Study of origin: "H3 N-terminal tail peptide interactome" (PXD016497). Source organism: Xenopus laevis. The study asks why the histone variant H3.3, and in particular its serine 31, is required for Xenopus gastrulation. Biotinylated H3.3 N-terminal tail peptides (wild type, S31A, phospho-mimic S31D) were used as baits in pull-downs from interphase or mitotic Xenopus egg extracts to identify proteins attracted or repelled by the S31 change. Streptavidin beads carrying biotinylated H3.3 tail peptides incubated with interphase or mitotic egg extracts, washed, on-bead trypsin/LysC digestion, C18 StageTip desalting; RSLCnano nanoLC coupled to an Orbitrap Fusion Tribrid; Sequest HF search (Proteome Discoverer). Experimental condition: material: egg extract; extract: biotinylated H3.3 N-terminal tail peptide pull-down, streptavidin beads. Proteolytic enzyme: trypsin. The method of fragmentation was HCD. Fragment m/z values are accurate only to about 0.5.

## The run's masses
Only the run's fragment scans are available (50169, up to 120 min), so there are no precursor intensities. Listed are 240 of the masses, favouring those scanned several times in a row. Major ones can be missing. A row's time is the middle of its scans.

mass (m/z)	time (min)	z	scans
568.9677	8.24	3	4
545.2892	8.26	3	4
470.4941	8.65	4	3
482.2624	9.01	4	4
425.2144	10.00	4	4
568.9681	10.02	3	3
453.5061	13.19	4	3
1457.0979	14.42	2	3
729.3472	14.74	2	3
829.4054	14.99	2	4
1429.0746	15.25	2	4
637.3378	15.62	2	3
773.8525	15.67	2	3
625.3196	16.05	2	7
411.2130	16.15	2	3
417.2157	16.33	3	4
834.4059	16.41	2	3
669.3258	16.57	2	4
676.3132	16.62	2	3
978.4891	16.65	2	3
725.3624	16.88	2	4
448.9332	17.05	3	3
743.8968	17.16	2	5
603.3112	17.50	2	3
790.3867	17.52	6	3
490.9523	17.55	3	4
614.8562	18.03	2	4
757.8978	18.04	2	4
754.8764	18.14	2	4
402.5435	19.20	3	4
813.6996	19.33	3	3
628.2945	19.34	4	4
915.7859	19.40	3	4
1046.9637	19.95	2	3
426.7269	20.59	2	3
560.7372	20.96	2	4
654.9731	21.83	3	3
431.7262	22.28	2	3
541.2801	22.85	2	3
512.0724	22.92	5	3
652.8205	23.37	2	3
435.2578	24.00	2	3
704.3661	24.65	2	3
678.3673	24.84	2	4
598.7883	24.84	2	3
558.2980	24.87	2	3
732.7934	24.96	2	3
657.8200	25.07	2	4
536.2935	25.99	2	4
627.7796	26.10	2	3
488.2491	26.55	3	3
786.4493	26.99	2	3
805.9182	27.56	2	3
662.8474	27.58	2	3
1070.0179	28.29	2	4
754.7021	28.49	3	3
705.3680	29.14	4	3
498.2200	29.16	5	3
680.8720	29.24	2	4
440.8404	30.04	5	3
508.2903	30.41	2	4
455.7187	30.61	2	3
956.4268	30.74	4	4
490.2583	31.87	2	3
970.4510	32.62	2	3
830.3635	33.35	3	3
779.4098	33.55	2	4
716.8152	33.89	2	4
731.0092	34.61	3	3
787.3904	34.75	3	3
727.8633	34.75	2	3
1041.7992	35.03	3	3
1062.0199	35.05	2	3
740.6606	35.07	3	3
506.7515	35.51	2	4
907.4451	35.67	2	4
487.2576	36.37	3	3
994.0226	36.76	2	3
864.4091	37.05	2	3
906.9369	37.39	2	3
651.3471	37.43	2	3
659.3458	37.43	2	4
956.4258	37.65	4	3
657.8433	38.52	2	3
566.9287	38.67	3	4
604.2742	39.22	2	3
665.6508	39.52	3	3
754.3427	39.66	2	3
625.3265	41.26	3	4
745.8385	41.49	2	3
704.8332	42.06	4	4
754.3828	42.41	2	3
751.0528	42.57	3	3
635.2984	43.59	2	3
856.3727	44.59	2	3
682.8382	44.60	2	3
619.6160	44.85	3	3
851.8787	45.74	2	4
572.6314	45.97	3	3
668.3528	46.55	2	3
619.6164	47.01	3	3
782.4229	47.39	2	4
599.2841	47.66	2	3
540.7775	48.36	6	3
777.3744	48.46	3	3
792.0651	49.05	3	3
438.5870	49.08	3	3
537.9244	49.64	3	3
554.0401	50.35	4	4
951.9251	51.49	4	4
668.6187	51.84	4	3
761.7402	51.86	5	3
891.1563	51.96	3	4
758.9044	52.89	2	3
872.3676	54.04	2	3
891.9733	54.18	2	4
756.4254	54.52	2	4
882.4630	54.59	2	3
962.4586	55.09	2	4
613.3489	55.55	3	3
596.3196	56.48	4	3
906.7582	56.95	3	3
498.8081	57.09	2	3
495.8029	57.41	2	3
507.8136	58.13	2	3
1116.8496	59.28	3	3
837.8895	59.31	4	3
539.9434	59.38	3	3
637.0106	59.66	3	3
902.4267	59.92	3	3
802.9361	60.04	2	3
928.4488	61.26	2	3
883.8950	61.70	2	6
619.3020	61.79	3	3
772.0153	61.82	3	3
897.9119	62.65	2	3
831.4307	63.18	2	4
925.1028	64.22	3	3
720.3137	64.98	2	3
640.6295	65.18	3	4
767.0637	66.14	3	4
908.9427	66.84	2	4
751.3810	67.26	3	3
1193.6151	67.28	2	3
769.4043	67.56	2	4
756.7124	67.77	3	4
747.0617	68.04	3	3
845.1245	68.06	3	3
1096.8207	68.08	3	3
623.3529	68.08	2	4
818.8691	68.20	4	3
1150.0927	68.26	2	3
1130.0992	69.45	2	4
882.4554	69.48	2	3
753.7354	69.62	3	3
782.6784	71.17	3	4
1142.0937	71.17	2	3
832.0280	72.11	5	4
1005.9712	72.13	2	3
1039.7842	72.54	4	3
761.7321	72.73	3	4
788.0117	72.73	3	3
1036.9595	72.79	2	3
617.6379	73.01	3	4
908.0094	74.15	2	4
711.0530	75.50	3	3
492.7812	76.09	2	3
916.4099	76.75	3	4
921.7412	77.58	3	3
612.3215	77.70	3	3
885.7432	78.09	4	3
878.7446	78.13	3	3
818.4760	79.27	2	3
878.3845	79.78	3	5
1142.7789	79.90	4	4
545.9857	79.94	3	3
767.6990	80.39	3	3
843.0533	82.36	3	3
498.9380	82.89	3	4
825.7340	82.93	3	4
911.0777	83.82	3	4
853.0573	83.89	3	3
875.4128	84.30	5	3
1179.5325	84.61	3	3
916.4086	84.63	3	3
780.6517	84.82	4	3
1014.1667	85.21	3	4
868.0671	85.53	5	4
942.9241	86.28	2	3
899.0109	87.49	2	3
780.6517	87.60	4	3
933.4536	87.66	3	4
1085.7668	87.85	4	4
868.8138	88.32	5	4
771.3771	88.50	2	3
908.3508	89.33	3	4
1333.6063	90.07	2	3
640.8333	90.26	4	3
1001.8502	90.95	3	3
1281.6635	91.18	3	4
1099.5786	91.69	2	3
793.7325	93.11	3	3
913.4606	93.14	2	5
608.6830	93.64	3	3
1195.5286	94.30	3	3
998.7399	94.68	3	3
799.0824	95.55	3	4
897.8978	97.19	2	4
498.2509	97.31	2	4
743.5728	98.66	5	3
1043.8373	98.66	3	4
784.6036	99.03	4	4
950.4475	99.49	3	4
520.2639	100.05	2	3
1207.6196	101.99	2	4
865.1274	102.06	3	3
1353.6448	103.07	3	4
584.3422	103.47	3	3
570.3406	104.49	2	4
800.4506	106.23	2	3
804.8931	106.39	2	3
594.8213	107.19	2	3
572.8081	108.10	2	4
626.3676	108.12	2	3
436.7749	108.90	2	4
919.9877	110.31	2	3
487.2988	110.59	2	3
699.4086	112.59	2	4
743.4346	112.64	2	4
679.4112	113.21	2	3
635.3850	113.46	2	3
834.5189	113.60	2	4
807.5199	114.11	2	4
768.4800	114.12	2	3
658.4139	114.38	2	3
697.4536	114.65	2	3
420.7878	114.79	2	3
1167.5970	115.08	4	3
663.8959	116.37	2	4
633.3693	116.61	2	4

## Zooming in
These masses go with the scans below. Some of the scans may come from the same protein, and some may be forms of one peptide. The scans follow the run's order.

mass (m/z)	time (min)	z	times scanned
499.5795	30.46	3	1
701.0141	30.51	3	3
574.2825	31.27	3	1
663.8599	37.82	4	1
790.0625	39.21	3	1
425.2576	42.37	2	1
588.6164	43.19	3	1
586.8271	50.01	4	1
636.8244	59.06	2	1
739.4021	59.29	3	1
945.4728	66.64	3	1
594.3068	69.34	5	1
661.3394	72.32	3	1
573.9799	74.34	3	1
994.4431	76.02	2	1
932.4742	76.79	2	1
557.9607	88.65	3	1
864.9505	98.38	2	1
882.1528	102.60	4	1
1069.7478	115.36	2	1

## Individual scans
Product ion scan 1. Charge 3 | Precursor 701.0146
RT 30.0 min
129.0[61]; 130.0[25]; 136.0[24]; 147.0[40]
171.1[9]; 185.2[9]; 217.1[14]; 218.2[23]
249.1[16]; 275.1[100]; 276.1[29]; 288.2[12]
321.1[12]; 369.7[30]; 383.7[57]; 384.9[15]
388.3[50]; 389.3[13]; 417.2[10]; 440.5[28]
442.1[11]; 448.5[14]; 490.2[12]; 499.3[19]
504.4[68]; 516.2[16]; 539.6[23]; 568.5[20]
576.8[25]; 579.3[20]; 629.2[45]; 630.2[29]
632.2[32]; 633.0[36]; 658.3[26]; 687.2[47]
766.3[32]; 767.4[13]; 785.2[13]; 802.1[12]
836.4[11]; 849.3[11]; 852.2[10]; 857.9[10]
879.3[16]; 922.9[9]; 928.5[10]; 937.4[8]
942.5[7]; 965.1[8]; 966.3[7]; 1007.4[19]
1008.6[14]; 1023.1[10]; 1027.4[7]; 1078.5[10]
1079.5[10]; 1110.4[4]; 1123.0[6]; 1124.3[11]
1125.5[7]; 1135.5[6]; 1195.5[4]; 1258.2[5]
Candidates, best first:
1. SEDYKEITQKLSFPMER | 90%
Assignments:
y3++: 218.2
y6: 766.3
y6++: 383.7
y7: 879.3
y8++: 504.4
y9: 1135.5
y9++: 568.5
y15+++: 629.2
b2: 217.1
b13++: 785.2
y3-H2O: 417.2
y8 or y16++: 1007.4
Imm-Y: 136.0
y6 13C: 767.4

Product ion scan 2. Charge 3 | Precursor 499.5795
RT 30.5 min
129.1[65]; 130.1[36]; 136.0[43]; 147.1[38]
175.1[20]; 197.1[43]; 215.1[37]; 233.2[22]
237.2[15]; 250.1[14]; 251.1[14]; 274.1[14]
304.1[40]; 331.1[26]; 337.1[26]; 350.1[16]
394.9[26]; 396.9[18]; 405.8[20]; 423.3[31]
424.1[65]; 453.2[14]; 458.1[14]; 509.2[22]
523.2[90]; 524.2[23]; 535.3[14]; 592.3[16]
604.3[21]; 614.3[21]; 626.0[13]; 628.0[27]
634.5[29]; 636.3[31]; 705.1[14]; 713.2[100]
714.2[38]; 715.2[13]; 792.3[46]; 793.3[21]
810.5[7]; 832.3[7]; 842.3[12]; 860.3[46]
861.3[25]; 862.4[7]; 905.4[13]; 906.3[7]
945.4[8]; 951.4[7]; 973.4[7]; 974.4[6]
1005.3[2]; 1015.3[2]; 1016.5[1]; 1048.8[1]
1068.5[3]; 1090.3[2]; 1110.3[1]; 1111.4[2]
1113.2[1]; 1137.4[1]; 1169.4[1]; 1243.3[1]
Candidates, best first:
1. EIADYLSTGKDER | 99%
Assignments:
y1: 175.1
y2: 304.1
y4++: 274.1
y5: 604.3
y8: 905.4
y8++: 453.2
y9: 1068.5
y9++: 535.3
y11++: 628.0
a2: 215.1
y7++ or b7++: 396.9
y10++ or b5: 592.3
y6 or b6: 705.1
y7 or b7: 792.3
Imm-Y: 136.0
y8 13C: 906.3

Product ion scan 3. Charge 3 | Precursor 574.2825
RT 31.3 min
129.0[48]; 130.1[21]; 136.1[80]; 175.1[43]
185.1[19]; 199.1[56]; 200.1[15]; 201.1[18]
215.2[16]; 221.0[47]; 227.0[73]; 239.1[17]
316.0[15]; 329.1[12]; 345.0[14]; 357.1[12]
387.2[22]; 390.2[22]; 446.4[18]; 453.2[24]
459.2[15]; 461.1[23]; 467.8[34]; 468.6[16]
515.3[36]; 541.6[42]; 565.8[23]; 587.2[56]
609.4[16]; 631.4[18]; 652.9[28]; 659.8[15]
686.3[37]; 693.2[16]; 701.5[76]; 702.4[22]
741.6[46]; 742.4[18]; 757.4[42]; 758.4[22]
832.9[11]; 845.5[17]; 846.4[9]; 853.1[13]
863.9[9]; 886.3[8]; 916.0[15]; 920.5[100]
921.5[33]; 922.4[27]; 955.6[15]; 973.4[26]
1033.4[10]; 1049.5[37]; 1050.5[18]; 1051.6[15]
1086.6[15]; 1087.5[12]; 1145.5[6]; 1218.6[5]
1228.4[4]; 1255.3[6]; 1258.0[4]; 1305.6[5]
Candidates, best first:
1. YGVPSMIQSQDKPDR | 99%
Assignments:
y1: 175.1
y3: 387.2
y4: 515.3
y6: 758.4
y7: 845.5
y8: 973.4
y9: 1086.6
y10++: 609.4
y11++: 652.9
y12++: 701.5
y12+++: 467.8
b2: 221.0
Imm-Y: 136.1
y7 13C: 846.4
y9 13C: 1087.5

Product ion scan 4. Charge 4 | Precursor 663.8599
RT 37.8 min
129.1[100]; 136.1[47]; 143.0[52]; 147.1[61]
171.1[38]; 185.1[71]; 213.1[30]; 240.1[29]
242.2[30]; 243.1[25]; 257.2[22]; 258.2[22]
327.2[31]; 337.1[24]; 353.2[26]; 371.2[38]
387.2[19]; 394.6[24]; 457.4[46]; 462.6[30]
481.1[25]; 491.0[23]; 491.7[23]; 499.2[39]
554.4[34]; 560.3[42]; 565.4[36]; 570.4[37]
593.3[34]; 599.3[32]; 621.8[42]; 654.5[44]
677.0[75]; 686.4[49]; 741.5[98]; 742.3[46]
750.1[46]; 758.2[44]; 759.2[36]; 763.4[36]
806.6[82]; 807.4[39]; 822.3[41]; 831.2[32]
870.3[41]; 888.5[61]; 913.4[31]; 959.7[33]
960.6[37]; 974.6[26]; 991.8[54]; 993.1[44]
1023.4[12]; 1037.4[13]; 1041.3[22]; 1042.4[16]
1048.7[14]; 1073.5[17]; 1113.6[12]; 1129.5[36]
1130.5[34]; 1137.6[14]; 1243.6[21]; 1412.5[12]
Candidates, best first:
1. KELQATNQQLQQLGNSINQVNRK | 99%
Assignments:
y1: 147.1
y6: 758.2
y10: 1129.5
y10++: 565.4
y11++: 621.8
y13++: 750.1
y14++: 806.6
y15++: 870.3
y17++: 991.8
b3: 371.2
b4: 499.2
b5: 570.4
b8: 913.4
b8++: 457.4
b9: 1041.3
y1-H2O: 129.1
b2-H2O: 240.1
b3-H2O: 353.2
b4-H2O: 481.1
b9-H2O: 1023.4
b10-NH3: 1137.6
b9 13C: 1042.4

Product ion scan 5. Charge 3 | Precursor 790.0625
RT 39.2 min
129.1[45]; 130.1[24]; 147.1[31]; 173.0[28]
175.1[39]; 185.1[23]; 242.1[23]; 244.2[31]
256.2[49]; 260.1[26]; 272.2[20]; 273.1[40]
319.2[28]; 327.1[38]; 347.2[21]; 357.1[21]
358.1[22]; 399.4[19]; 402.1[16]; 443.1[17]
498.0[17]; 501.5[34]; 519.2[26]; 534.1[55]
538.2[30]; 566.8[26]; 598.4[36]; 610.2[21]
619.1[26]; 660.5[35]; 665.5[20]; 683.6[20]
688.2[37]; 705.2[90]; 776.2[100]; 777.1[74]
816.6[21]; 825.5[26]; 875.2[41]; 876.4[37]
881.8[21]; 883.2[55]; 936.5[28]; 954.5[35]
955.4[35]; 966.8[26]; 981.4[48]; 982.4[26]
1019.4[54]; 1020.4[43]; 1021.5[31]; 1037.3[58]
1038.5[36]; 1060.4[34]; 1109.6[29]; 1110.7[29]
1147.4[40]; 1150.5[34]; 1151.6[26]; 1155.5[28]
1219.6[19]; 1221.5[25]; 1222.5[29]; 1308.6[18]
Candidates, best first:
1. SLTVHPDSVTIASGQVAGNSQDGK | 99%
Assignments:
y1: 147.1
y3: 319.2
y5: 534.1
y7: 705.2
y8: 776.2
y9: 875.2
y11: 1060.4
y12: 1147.4
y13++: 610.2
b5: 538.2
b10: 1037.3
b10++: 519.2
b11: 1150.5
b12: 1221.5
b13: 1308.6
a2: 173.0
b14++ or y21-H2O+++: 683.6
b10 13C: 1038.5
b11 13C: 1151.6

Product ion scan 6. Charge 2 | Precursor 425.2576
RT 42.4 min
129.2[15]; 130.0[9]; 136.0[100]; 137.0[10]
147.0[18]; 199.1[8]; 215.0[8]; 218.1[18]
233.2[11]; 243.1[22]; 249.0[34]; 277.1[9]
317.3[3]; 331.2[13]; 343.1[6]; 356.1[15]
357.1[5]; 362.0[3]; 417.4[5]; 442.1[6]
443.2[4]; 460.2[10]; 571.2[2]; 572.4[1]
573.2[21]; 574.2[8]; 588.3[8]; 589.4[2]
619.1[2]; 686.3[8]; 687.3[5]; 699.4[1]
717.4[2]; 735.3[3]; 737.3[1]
Candidates, best first:
1. YLIEIAK | 95%
Assignments:
y1: 147.0
y2: 218.1
y3: 331.2
y4: 460.2
y5: 573.2
y6: 686.3
b2: 277.1
y4-H2O: 442.1
a2: 249.0
y5 13C: 574.2

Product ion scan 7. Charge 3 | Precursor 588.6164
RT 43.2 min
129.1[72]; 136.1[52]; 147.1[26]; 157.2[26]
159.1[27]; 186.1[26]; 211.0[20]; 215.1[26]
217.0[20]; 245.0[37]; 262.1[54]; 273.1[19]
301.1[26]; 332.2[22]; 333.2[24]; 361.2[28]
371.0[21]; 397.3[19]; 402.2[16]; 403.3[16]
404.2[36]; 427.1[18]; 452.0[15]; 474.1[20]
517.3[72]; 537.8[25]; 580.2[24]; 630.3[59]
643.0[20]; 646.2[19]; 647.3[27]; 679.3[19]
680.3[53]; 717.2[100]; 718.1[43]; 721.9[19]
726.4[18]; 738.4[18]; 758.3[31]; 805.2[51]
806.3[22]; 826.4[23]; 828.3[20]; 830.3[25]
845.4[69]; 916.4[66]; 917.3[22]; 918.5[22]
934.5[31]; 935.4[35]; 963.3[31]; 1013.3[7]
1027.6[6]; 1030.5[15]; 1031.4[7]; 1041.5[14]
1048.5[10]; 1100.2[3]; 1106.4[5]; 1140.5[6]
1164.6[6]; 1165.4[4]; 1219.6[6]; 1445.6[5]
Candidates, best first:
1. HYTDEAIETDDLTIK | 99%
Assignments:
y1: 147.1
y3: 361.2
y4: 474.1
y7: 805.2
y8: 934.5
b2: 301.1
b3: 402.2
b4: 517.3
b5: 646.2
b6: 717.2
b7: 830.3
y1-H2O: 129.1
y9-NH3: 1030.5
y13-H2O: 1445.6
a2: 273.1
Imm-Y: 136.1
b6 13C: 718.1
y7 13C: 806.3
y9-NH3 13C: 1031.4

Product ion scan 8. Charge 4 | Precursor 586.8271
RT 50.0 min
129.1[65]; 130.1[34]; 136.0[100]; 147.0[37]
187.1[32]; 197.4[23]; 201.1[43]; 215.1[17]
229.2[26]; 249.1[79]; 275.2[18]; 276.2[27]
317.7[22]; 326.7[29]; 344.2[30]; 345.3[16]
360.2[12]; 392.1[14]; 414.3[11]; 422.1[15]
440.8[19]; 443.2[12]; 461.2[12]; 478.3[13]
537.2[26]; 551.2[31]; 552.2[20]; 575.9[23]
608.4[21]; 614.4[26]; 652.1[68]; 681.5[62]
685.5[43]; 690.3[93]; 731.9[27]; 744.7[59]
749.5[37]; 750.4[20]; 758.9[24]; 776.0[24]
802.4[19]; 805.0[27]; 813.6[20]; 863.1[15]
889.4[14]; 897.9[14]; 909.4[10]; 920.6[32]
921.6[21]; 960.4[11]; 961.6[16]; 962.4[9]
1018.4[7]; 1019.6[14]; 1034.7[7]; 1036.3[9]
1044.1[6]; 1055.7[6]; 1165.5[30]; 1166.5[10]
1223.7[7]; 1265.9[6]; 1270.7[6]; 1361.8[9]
Candidates, best first:
1. LYDIDVQKVNTLIRPDGEKK | 99%
Assignments:
y1: 147.0
y2: 275.2
y4: 461.2
y9: 1055.7
y11: 1270.7
y12++: 685.5
y13++: 749.5
y14++: 813.6
y15++: 863.1
y15+++: 575.9
y16++: 920.6
y16+++: 614.4
y17+++: 652.1
y18++: 1034.7
y18+++: 690.3
y19+++: 744.7
b3: 392.1
y1-H2O: 129.1
a2: 249.1
Imm-Y: 136.0

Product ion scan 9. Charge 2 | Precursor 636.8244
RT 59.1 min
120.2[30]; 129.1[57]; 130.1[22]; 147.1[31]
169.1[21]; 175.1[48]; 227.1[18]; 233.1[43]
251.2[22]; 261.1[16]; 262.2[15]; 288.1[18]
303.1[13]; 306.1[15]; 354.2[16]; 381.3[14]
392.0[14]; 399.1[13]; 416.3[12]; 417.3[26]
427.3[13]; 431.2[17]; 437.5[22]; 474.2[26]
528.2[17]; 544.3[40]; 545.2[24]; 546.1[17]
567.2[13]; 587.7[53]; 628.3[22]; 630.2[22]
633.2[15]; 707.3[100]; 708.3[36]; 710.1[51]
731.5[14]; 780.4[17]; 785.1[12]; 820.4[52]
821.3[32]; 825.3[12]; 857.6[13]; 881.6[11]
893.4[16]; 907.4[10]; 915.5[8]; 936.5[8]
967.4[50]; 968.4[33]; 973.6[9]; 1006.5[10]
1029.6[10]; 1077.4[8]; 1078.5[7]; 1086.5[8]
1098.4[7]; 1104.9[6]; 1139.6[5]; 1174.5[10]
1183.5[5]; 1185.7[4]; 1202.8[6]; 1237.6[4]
Candidates, best first:
1. SSMFLYLQQR | 99%
Assignments:
y2: 303.1
y3: 431.2
y4: 544.3
y5: 707.3
y5++: 354.2
y6: 820.4
y7: 967.4
y9: 1185.7
b3: 306.1
b3-H2O: 288.1
a2: 147.1
y1 or b2: 175.1
Imm-F: 120.2
y5 13C: 708.3
y6 13C: 821.3
y7 13C: 968.4

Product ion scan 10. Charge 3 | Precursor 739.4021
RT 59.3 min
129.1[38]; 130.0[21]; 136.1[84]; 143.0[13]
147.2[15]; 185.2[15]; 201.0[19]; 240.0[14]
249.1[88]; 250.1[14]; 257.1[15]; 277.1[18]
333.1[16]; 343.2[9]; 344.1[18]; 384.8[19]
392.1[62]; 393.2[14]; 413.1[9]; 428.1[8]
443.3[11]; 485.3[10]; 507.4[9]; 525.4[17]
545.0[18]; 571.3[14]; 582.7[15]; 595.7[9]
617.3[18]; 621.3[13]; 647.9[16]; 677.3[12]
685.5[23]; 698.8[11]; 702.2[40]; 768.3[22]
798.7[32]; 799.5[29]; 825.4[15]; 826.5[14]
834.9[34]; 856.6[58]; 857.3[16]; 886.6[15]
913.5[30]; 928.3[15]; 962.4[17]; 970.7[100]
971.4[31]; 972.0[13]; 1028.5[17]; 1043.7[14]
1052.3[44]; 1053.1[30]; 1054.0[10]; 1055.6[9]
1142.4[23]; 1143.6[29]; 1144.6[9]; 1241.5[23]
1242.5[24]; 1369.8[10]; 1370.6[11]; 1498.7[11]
Against scan 8, the neutral mass is about 128.09 Da lighter. The peaks in common include that scan's b3 and y1. Shifted by that mass, divided by the ion's charge: scan 8's y4 to 333.1 (y3 here), y11 to 1142.4 (y10 here), y12++ to 621.3 (y11++ here), y13++ to 685.5 (y12++ here), y15++ to 798.7 (y14++ here).
Candidates, best first:
1. LYDIDVQKVNTLIRPDGEK | 99%
Assignments:
y1: 147.2
y3: 333.1
y5: 545.0
y9: 1028.5
y10: 1142.4
y11: 1241.5
y11++: 621.3
y12: 1369.8
y12++: 685.5
y14++: 798.7
y15++: 856.6
y18++: 1052.3
b2: 277.1
b3: 392.1
b12++: 702.2
b17++: 971.4
y1-H2O: 129.1
a2: 249.1
Imm-Y: 136.1
b3 13C: 393.2
y12 13C: 1370.6

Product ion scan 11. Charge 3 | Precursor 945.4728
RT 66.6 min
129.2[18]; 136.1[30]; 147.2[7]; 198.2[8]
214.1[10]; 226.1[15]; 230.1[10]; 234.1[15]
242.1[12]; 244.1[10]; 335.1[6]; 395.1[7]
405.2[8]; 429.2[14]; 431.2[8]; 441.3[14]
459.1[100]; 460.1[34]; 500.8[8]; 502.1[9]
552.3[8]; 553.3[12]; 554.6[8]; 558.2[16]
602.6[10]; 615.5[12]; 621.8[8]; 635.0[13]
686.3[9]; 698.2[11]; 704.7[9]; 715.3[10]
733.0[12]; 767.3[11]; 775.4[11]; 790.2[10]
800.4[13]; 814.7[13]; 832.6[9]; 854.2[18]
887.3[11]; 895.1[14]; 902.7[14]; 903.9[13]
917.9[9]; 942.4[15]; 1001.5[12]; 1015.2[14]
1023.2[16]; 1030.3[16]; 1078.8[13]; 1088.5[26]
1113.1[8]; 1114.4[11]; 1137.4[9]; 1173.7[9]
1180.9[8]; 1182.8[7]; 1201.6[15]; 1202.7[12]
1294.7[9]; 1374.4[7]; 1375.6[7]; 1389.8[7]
Candidates, best first:
1. QLVNDYGPPSLGYTQISNSNQVPQSK | 99%
Assignments:
y1: 147.2
y2: 234.1
y4: 459.1
y4++: 230.1
y5: 558.2
y6: 686.3
y7: 800.4
y9: 1001.5
y10: 1088.5
y11: 1201.6
y19++: 1023.2
b2: 242.1
b7: 790.2
y4-H2O: 441.3
b5-H2O: 552.3
b5-NH3: 553.3
b6-H2O: 715.3
a2: 214.1
y8 or b8: 887.3
Imm-Y: 136.1
y4 13C: 460.1
y11 13C: 1202.7

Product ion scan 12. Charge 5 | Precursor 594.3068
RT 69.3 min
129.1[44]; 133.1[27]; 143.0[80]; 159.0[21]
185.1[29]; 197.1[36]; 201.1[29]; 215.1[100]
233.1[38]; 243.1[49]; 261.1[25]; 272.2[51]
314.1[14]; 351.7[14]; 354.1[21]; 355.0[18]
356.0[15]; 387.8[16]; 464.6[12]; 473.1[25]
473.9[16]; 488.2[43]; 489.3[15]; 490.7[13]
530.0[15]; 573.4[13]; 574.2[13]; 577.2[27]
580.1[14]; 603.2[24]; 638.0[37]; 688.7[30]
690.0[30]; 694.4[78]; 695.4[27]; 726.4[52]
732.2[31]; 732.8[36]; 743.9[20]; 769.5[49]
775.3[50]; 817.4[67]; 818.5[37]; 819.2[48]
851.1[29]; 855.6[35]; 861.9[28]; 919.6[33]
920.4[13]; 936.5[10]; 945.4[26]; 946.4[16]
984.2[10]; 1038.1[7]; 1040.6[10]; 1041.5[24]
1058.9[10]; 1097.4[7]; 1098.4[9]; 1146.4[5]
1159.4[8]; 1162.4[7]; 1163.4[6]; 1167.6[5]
Candidates, best first:
1. AAELEMELNEHTLVIDTLKDVDQGRK | 99%
Assignments:
y4: 488.2
y5: 603.2
y6++: 351.7
y7: 817.4
y8: 945.4
y8++: 473.1
y9++: 530.0
y10: 1159.4
y11++: 638.0
y13++: 743.9
y15++: 851.1
y16++: 919.6
y17++: 984.2
y19++: 1097.4
y19+++: 732.2
y20++: 1162.4
y20+++: 775.3
y22+++: 861.9
b2: 143.0
b3: 272.2
y1-H2O: 129.1
y9-H2O: 1040.6
y18+++ or y12++: 694.4
y9-NH3 or y18++: 1041.5
y4 13C: 489.3
y7 13C: 818.5
y8 13C: 946.4

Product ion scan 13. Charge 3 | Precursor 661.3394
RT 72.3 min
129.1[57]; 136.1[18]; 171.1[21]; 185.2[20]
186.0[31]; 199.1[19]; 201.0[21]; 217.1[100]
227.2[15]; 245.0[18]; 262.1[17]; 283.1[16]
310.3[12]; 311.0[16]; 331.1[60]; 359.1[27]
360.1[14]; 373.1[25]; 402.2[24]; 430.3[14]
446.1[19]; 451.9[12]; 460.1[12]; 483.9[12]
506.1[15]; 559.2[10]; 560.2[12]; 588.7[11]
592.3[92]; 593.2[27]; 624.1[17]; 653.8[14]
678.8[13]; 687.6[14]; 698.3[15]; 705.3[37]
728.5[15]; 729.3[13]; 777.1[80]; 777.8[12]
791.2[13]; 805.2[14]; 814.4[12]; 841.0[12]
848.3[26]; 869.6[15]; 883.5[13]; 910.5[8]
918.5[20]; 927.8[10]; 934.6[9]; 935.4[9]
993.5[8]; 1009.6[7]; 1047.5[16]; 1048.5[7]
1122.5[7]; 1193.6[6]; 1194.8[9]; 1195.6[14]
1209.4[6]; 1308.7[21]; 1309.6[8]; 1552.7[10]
Candidates, best first:
1. TDNVPFNFENVLPGKYK | 99%
Assignments:
y2: 310.3
y5: 592.3
y6: 705.3
y9: 1047.5
y10: 1194.8
y11: 1308.7
y12++: 728.5
y13: 1552.7
y13++: 777.1
y15++: 883.5
b2: 217.1
b3: 331.1
b4: 430.3
y1-H2O: 129.1
a4: 402.2
y8 or b16++: 918.5
Imm-Y: 136.1
y5 13C: 593.2
y9 13C: 1048.5
y11 13C: 1309.6

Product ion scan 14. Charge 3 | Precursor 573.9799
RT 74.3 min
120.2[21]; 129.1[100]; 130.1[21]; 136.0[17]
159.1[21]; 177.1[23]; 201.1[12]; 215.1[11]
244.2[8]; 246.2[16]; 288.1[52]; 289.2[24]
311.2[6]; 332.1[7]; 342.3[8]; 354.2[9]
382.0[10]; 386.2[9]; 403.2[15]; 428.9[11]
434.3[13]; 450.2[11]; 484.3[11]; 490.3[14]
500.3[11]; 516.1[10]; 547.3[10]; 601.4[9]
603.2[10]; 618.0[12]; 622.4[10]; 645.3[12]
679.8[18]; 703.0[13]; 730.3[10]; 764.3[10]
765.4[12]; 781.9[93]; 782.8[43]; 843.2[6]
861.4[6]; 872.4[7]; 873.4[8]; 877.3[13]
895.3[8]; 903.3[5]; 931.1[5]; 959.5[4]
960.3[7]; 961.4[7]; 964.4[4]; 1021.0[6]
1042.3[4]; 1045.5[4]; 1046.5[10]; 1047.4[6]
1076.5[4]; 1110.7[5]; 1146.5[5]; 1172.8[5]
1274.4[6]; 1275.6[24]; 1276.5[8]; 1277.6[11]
Candidates, best first: no confident match

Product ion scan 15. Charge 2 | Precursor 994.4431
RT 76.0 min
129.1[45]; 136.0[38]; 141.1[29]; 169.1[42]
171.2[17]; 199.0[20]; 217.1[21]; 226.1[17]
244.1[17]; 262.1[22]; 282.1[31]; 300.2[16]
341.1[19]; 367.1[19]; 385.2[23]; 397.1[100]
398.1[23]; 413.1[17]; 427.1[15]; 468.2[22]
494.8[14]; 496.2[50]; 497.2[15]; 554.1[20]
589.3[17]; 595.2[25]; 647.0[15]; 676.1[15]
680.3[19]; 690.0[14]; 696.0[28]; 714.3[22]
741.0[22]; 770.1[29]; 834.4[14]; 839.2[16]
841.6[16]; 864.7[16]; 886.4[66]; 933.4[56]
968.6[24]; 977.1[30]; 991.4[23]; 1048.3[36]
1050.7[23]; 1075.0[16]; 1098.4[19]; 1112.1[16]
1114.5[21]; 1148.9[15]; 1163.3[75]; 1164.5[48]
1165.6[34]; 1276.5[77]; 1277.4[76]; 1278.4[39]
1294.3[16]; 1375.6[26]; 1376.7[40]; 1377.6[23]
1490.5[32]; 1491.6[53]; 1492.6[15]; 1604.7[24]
Candidates, best first:
1. SEPALDVIDDYSEYESR | 99%
Assignments:
y2: 262.1
y4: 554.1
y6: 770.1
y7: 933.4
y8: 1048.3
y9: 1163.3
y10: 1276.5
y11: 1375.6
y12: 1490.5
y15++: 886.4
b2: 217.1
b4: 385.2
y2-H2O: 244.1
b2-H2O: 199.0
b4-H2O: 367.1
b6-H2O: 595.2
Imm-Y: 136.0
y9 13C: 1164.5
y10 13C: 1277.4

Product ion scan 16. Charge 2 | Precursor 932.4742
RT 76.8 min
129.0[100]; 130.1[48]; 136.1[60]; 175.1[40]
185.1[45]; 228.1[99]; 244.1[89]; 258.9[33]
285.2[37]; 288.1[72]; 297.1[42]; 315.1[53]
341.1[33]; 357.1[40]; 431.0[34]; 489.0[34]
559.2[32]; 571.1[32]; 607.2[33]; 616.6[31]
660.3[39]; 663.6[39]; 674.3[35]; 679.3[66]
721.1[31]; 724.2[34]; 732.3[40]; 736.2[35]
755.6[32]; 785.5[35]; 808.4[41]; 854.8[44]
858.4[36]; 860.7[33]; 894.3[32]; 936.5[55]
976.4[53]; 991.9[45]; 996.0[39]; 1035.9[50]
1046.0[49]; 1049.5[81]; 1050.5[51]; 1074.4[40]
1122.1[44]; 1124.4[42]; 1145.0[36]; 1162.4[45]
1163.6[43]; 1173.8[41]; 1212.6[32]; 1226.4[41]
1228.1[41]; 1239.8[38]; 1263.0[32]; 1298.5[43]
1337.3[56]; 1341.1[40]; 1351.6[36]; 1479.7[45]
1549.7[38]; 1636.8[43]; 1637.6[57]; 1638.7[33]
Candidates, best first:
1. VQSASDNIIQEYVELR | 99%
Assignments:
y1: 175.1
y2: 288.1
y5: 679.3
y6: 808.4
y7: 936.5
y8: 1049.5
y13: 1549.7
y14: 1636.8
b2: 228.1
b3: 315.1
b3-H2O: 297.1
b6-NH3: 571.1
Imm-Y: 136.1
y8 13C: 1050.5

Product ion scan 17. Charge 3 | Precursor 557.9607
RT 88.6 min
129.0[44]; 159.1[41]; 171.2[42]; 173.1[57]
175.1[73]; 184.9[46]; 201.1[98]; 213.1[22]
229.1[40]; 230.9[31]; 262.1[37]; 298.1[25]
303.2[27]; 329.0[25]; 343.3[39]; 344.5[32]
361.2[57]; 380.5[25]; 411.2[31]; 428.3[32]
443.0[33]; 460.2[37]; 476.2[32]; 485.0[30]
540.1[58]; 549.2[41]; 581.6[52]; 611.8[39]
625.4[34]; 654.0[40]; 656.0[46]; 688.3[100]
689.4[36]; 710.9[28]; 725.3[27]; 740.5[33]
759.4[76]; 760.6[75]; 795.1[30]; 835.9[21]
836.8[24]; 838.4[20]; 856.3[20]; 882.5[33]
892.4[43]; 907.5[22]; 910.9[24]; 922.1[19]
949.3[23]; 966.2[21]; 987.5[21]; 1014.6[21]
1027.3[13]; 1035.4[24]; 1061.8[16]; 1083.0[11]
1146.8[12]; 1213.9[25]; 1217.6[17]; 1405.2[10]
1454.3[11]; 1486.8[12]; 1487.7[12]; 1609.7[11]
Candidates, best first:
1. VENISAADIAEVVWR | 99%
Assignments:
y1: 175.1
y2: 361.2
y3: 460.2
y3++: 230.9
y5: 688.3
y6: 759.4
y6++: 380.5
y8: 987.5
b2: 229.1
b14-H2O++: 740.5
a2: 201.1
b7++ or b3: 343.3
Imm-W: 159.1
y5 13C: 689.4

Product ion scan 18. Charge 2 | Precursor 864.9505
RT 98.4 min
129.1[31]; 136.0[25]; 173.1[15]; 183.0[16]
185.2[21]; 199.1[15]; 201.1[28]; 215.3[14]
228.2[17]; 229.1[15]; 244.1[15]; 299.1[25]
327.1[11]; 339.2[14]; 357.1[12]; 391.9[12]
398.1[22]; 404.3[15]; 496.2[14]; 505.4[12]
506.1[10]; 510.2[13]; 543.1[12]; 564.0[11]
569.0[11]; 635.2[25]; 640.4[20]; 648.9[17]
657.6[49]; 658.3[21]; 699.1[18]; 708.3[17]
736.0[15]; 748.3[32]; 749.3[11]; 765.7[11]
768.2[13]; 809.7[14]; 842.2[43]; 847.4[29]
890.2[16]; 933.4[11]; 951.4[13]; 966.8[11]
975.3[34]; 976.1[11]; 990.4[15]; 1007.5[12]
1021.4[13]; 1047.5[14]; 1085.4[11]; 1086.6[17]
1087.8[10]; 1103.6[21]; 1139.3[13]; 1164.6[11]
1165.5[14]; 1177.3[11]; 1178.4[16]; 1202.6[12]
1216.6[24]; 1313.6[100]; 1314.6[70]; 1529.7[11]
Candidates, best first:
1. VTGGTPLQQVLEEVCR | 99%
Assignments:
y4: 506.1
y5: 635.2
y6: 748.3
y7: 847.4
y8: 975.3
y9: 1103.6
y10: 1216.6
y11: 1313.6
y11++: 657.6
b2: 201.1
b2-H2O: 183.0
b5-H2O: 398.1
a2: 173.1
y6 13C: 749.3
y8 13C: 976.1
y11 13C: 1314.6

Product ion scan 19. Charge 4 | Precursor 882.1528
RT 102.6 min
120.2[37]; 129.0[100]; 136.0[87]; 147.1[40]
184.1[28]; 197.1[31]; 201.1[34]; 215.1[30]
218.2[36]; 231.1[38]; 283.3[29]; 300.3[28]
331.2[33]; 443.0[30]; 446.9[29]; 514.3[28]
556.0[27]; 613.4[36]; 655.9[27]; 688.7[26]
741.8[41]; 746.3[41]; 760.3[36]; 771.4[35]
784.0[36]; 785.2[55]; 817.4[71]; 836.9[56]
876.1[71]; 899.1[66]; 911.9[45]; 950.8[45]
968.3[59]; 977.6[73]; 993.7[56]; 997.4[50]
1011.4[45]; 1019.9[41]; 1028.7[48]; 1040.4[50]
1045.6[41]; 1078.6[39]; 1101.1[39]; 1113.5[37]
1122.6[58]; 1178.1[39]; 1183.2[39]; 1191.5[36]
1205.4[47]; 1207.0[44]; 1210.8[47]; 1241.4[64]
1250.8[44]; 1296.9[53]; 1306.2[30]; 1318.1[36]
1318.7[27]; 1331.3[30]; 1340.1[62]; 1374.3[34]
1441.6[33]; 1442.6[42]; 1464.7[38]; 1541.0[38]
Candidates, best first:
1. SEKEQEDEFPFNLDEFVTVDEIVEEHGDAK isolated at M+1 | 90%
Assignments:
y1: 147.1
y2: 218.2
y6: 655.9
y7: 785.2
y8++: 443.0
y9: 997.4
y11: 1241.4
y13: 1441.6
y23++: 1340.1
y1-H2O: 129.0
Imm-F: 120.2

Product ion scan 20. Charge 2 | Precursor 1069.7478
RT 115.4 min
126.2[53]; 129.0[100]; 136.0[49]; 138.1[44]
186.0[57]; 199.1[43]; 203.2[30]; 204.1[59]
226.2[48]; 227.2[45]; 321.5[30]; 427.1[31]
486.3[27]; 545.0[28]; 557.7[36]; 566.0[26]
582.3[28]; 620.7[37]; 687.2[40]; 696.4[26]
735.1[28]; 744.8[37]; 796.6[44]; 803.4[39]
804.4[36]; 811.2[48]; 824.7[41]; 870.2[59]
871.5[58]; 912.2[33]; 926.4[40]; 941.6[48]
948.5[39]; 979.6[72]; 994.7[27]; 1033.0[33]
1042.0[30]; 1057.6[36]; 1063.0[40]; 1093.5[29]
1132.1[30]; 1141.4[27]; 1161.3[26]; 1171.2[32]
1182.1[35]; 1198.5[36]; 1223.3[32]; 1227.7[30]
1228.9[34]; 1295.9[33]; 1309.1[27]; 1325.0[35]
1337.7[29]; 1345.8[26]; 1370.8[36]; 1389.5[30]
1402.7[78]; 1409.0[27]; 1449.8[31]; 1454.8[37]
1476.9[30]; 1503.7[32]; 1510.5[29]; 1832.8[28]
Candidates, best first: no peptide assigned

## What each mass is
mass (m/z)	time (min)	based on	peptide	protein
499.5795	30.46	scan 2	EIADYLSTGKDER	ist1.L
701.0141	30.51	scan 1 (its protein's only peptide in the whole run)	SEDYKEITQKLSFPMER	synj2.L (rests on one peptide)
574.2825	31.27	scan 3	YGVPSMIQSQDKPDR	dars1.L
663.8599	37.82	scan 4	KELQATNQQLQQLGNSINQVNRK	nup88.L
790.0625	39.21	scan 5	SLTVHPDSVTIASGQVAGNSQDGK	eml1.S
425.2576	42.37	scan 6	YLIEIAK	ist1.L
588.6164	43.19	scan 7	HYTDEAIETDDLTIK	psma7-a (or a close relative)
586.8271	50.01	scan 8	LYDIDVQKVNTLIRPDGEKK	rpl23a.L
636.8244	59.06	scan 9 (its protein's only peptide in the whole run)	SSMFLYLQQR	aar2.L (rests on one peptide)
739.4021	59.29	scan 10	LYDIDVQKVNTLIRPDGEK	rpl23a.L
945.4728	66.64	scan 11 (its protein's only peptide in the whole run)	QLVNDYGPPSLGYTQISNSNQVPQSK	cdk2ap1.L (rests on one peptide)
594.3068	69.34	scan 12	AAELEMELNEHTLVIDTLKDVDQGRK	Prefoldin subunit 2 (A0A1L8F506)
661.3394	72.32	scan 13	TDNVPFNFENVLPGKYK	nomo3.L
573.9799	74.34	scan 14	no label	-
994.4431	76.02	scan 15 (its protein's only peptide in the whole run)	SEPALDVIDDYSEYESR	MGC68999 protein (Q7T0T8) (rests on one peptide)
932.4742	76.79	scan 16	VQSASDNIIQEYVELR	plec.S
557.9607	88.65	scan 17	VENISAADIAEVVWR	ssrp1
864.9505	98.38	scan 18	VTGGTPLQQVLEEVCR	UBX domain-containing protein (A0A974BTC9)
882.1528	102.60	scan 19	SEKEQEDEFPFNLDEFVTVDEIVEEHGDAK isolated at M+1	a variant or close relative of znf638.S
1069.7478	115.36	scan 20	no label	-

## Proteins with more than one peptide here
- Scans 2 and 6: 2 peptides of IST1 homolog (ist1.L, A0A1L8GKU1). These scans cover residues 39-51 and 165-171 of its 359 residues.
- Scans 8 and 10: 2 peptides of Large ribosomal subunit protein uL23 (rpl23a.L, A0A1L8H4S4). These scans cover residues 115-134 of its 155 residues.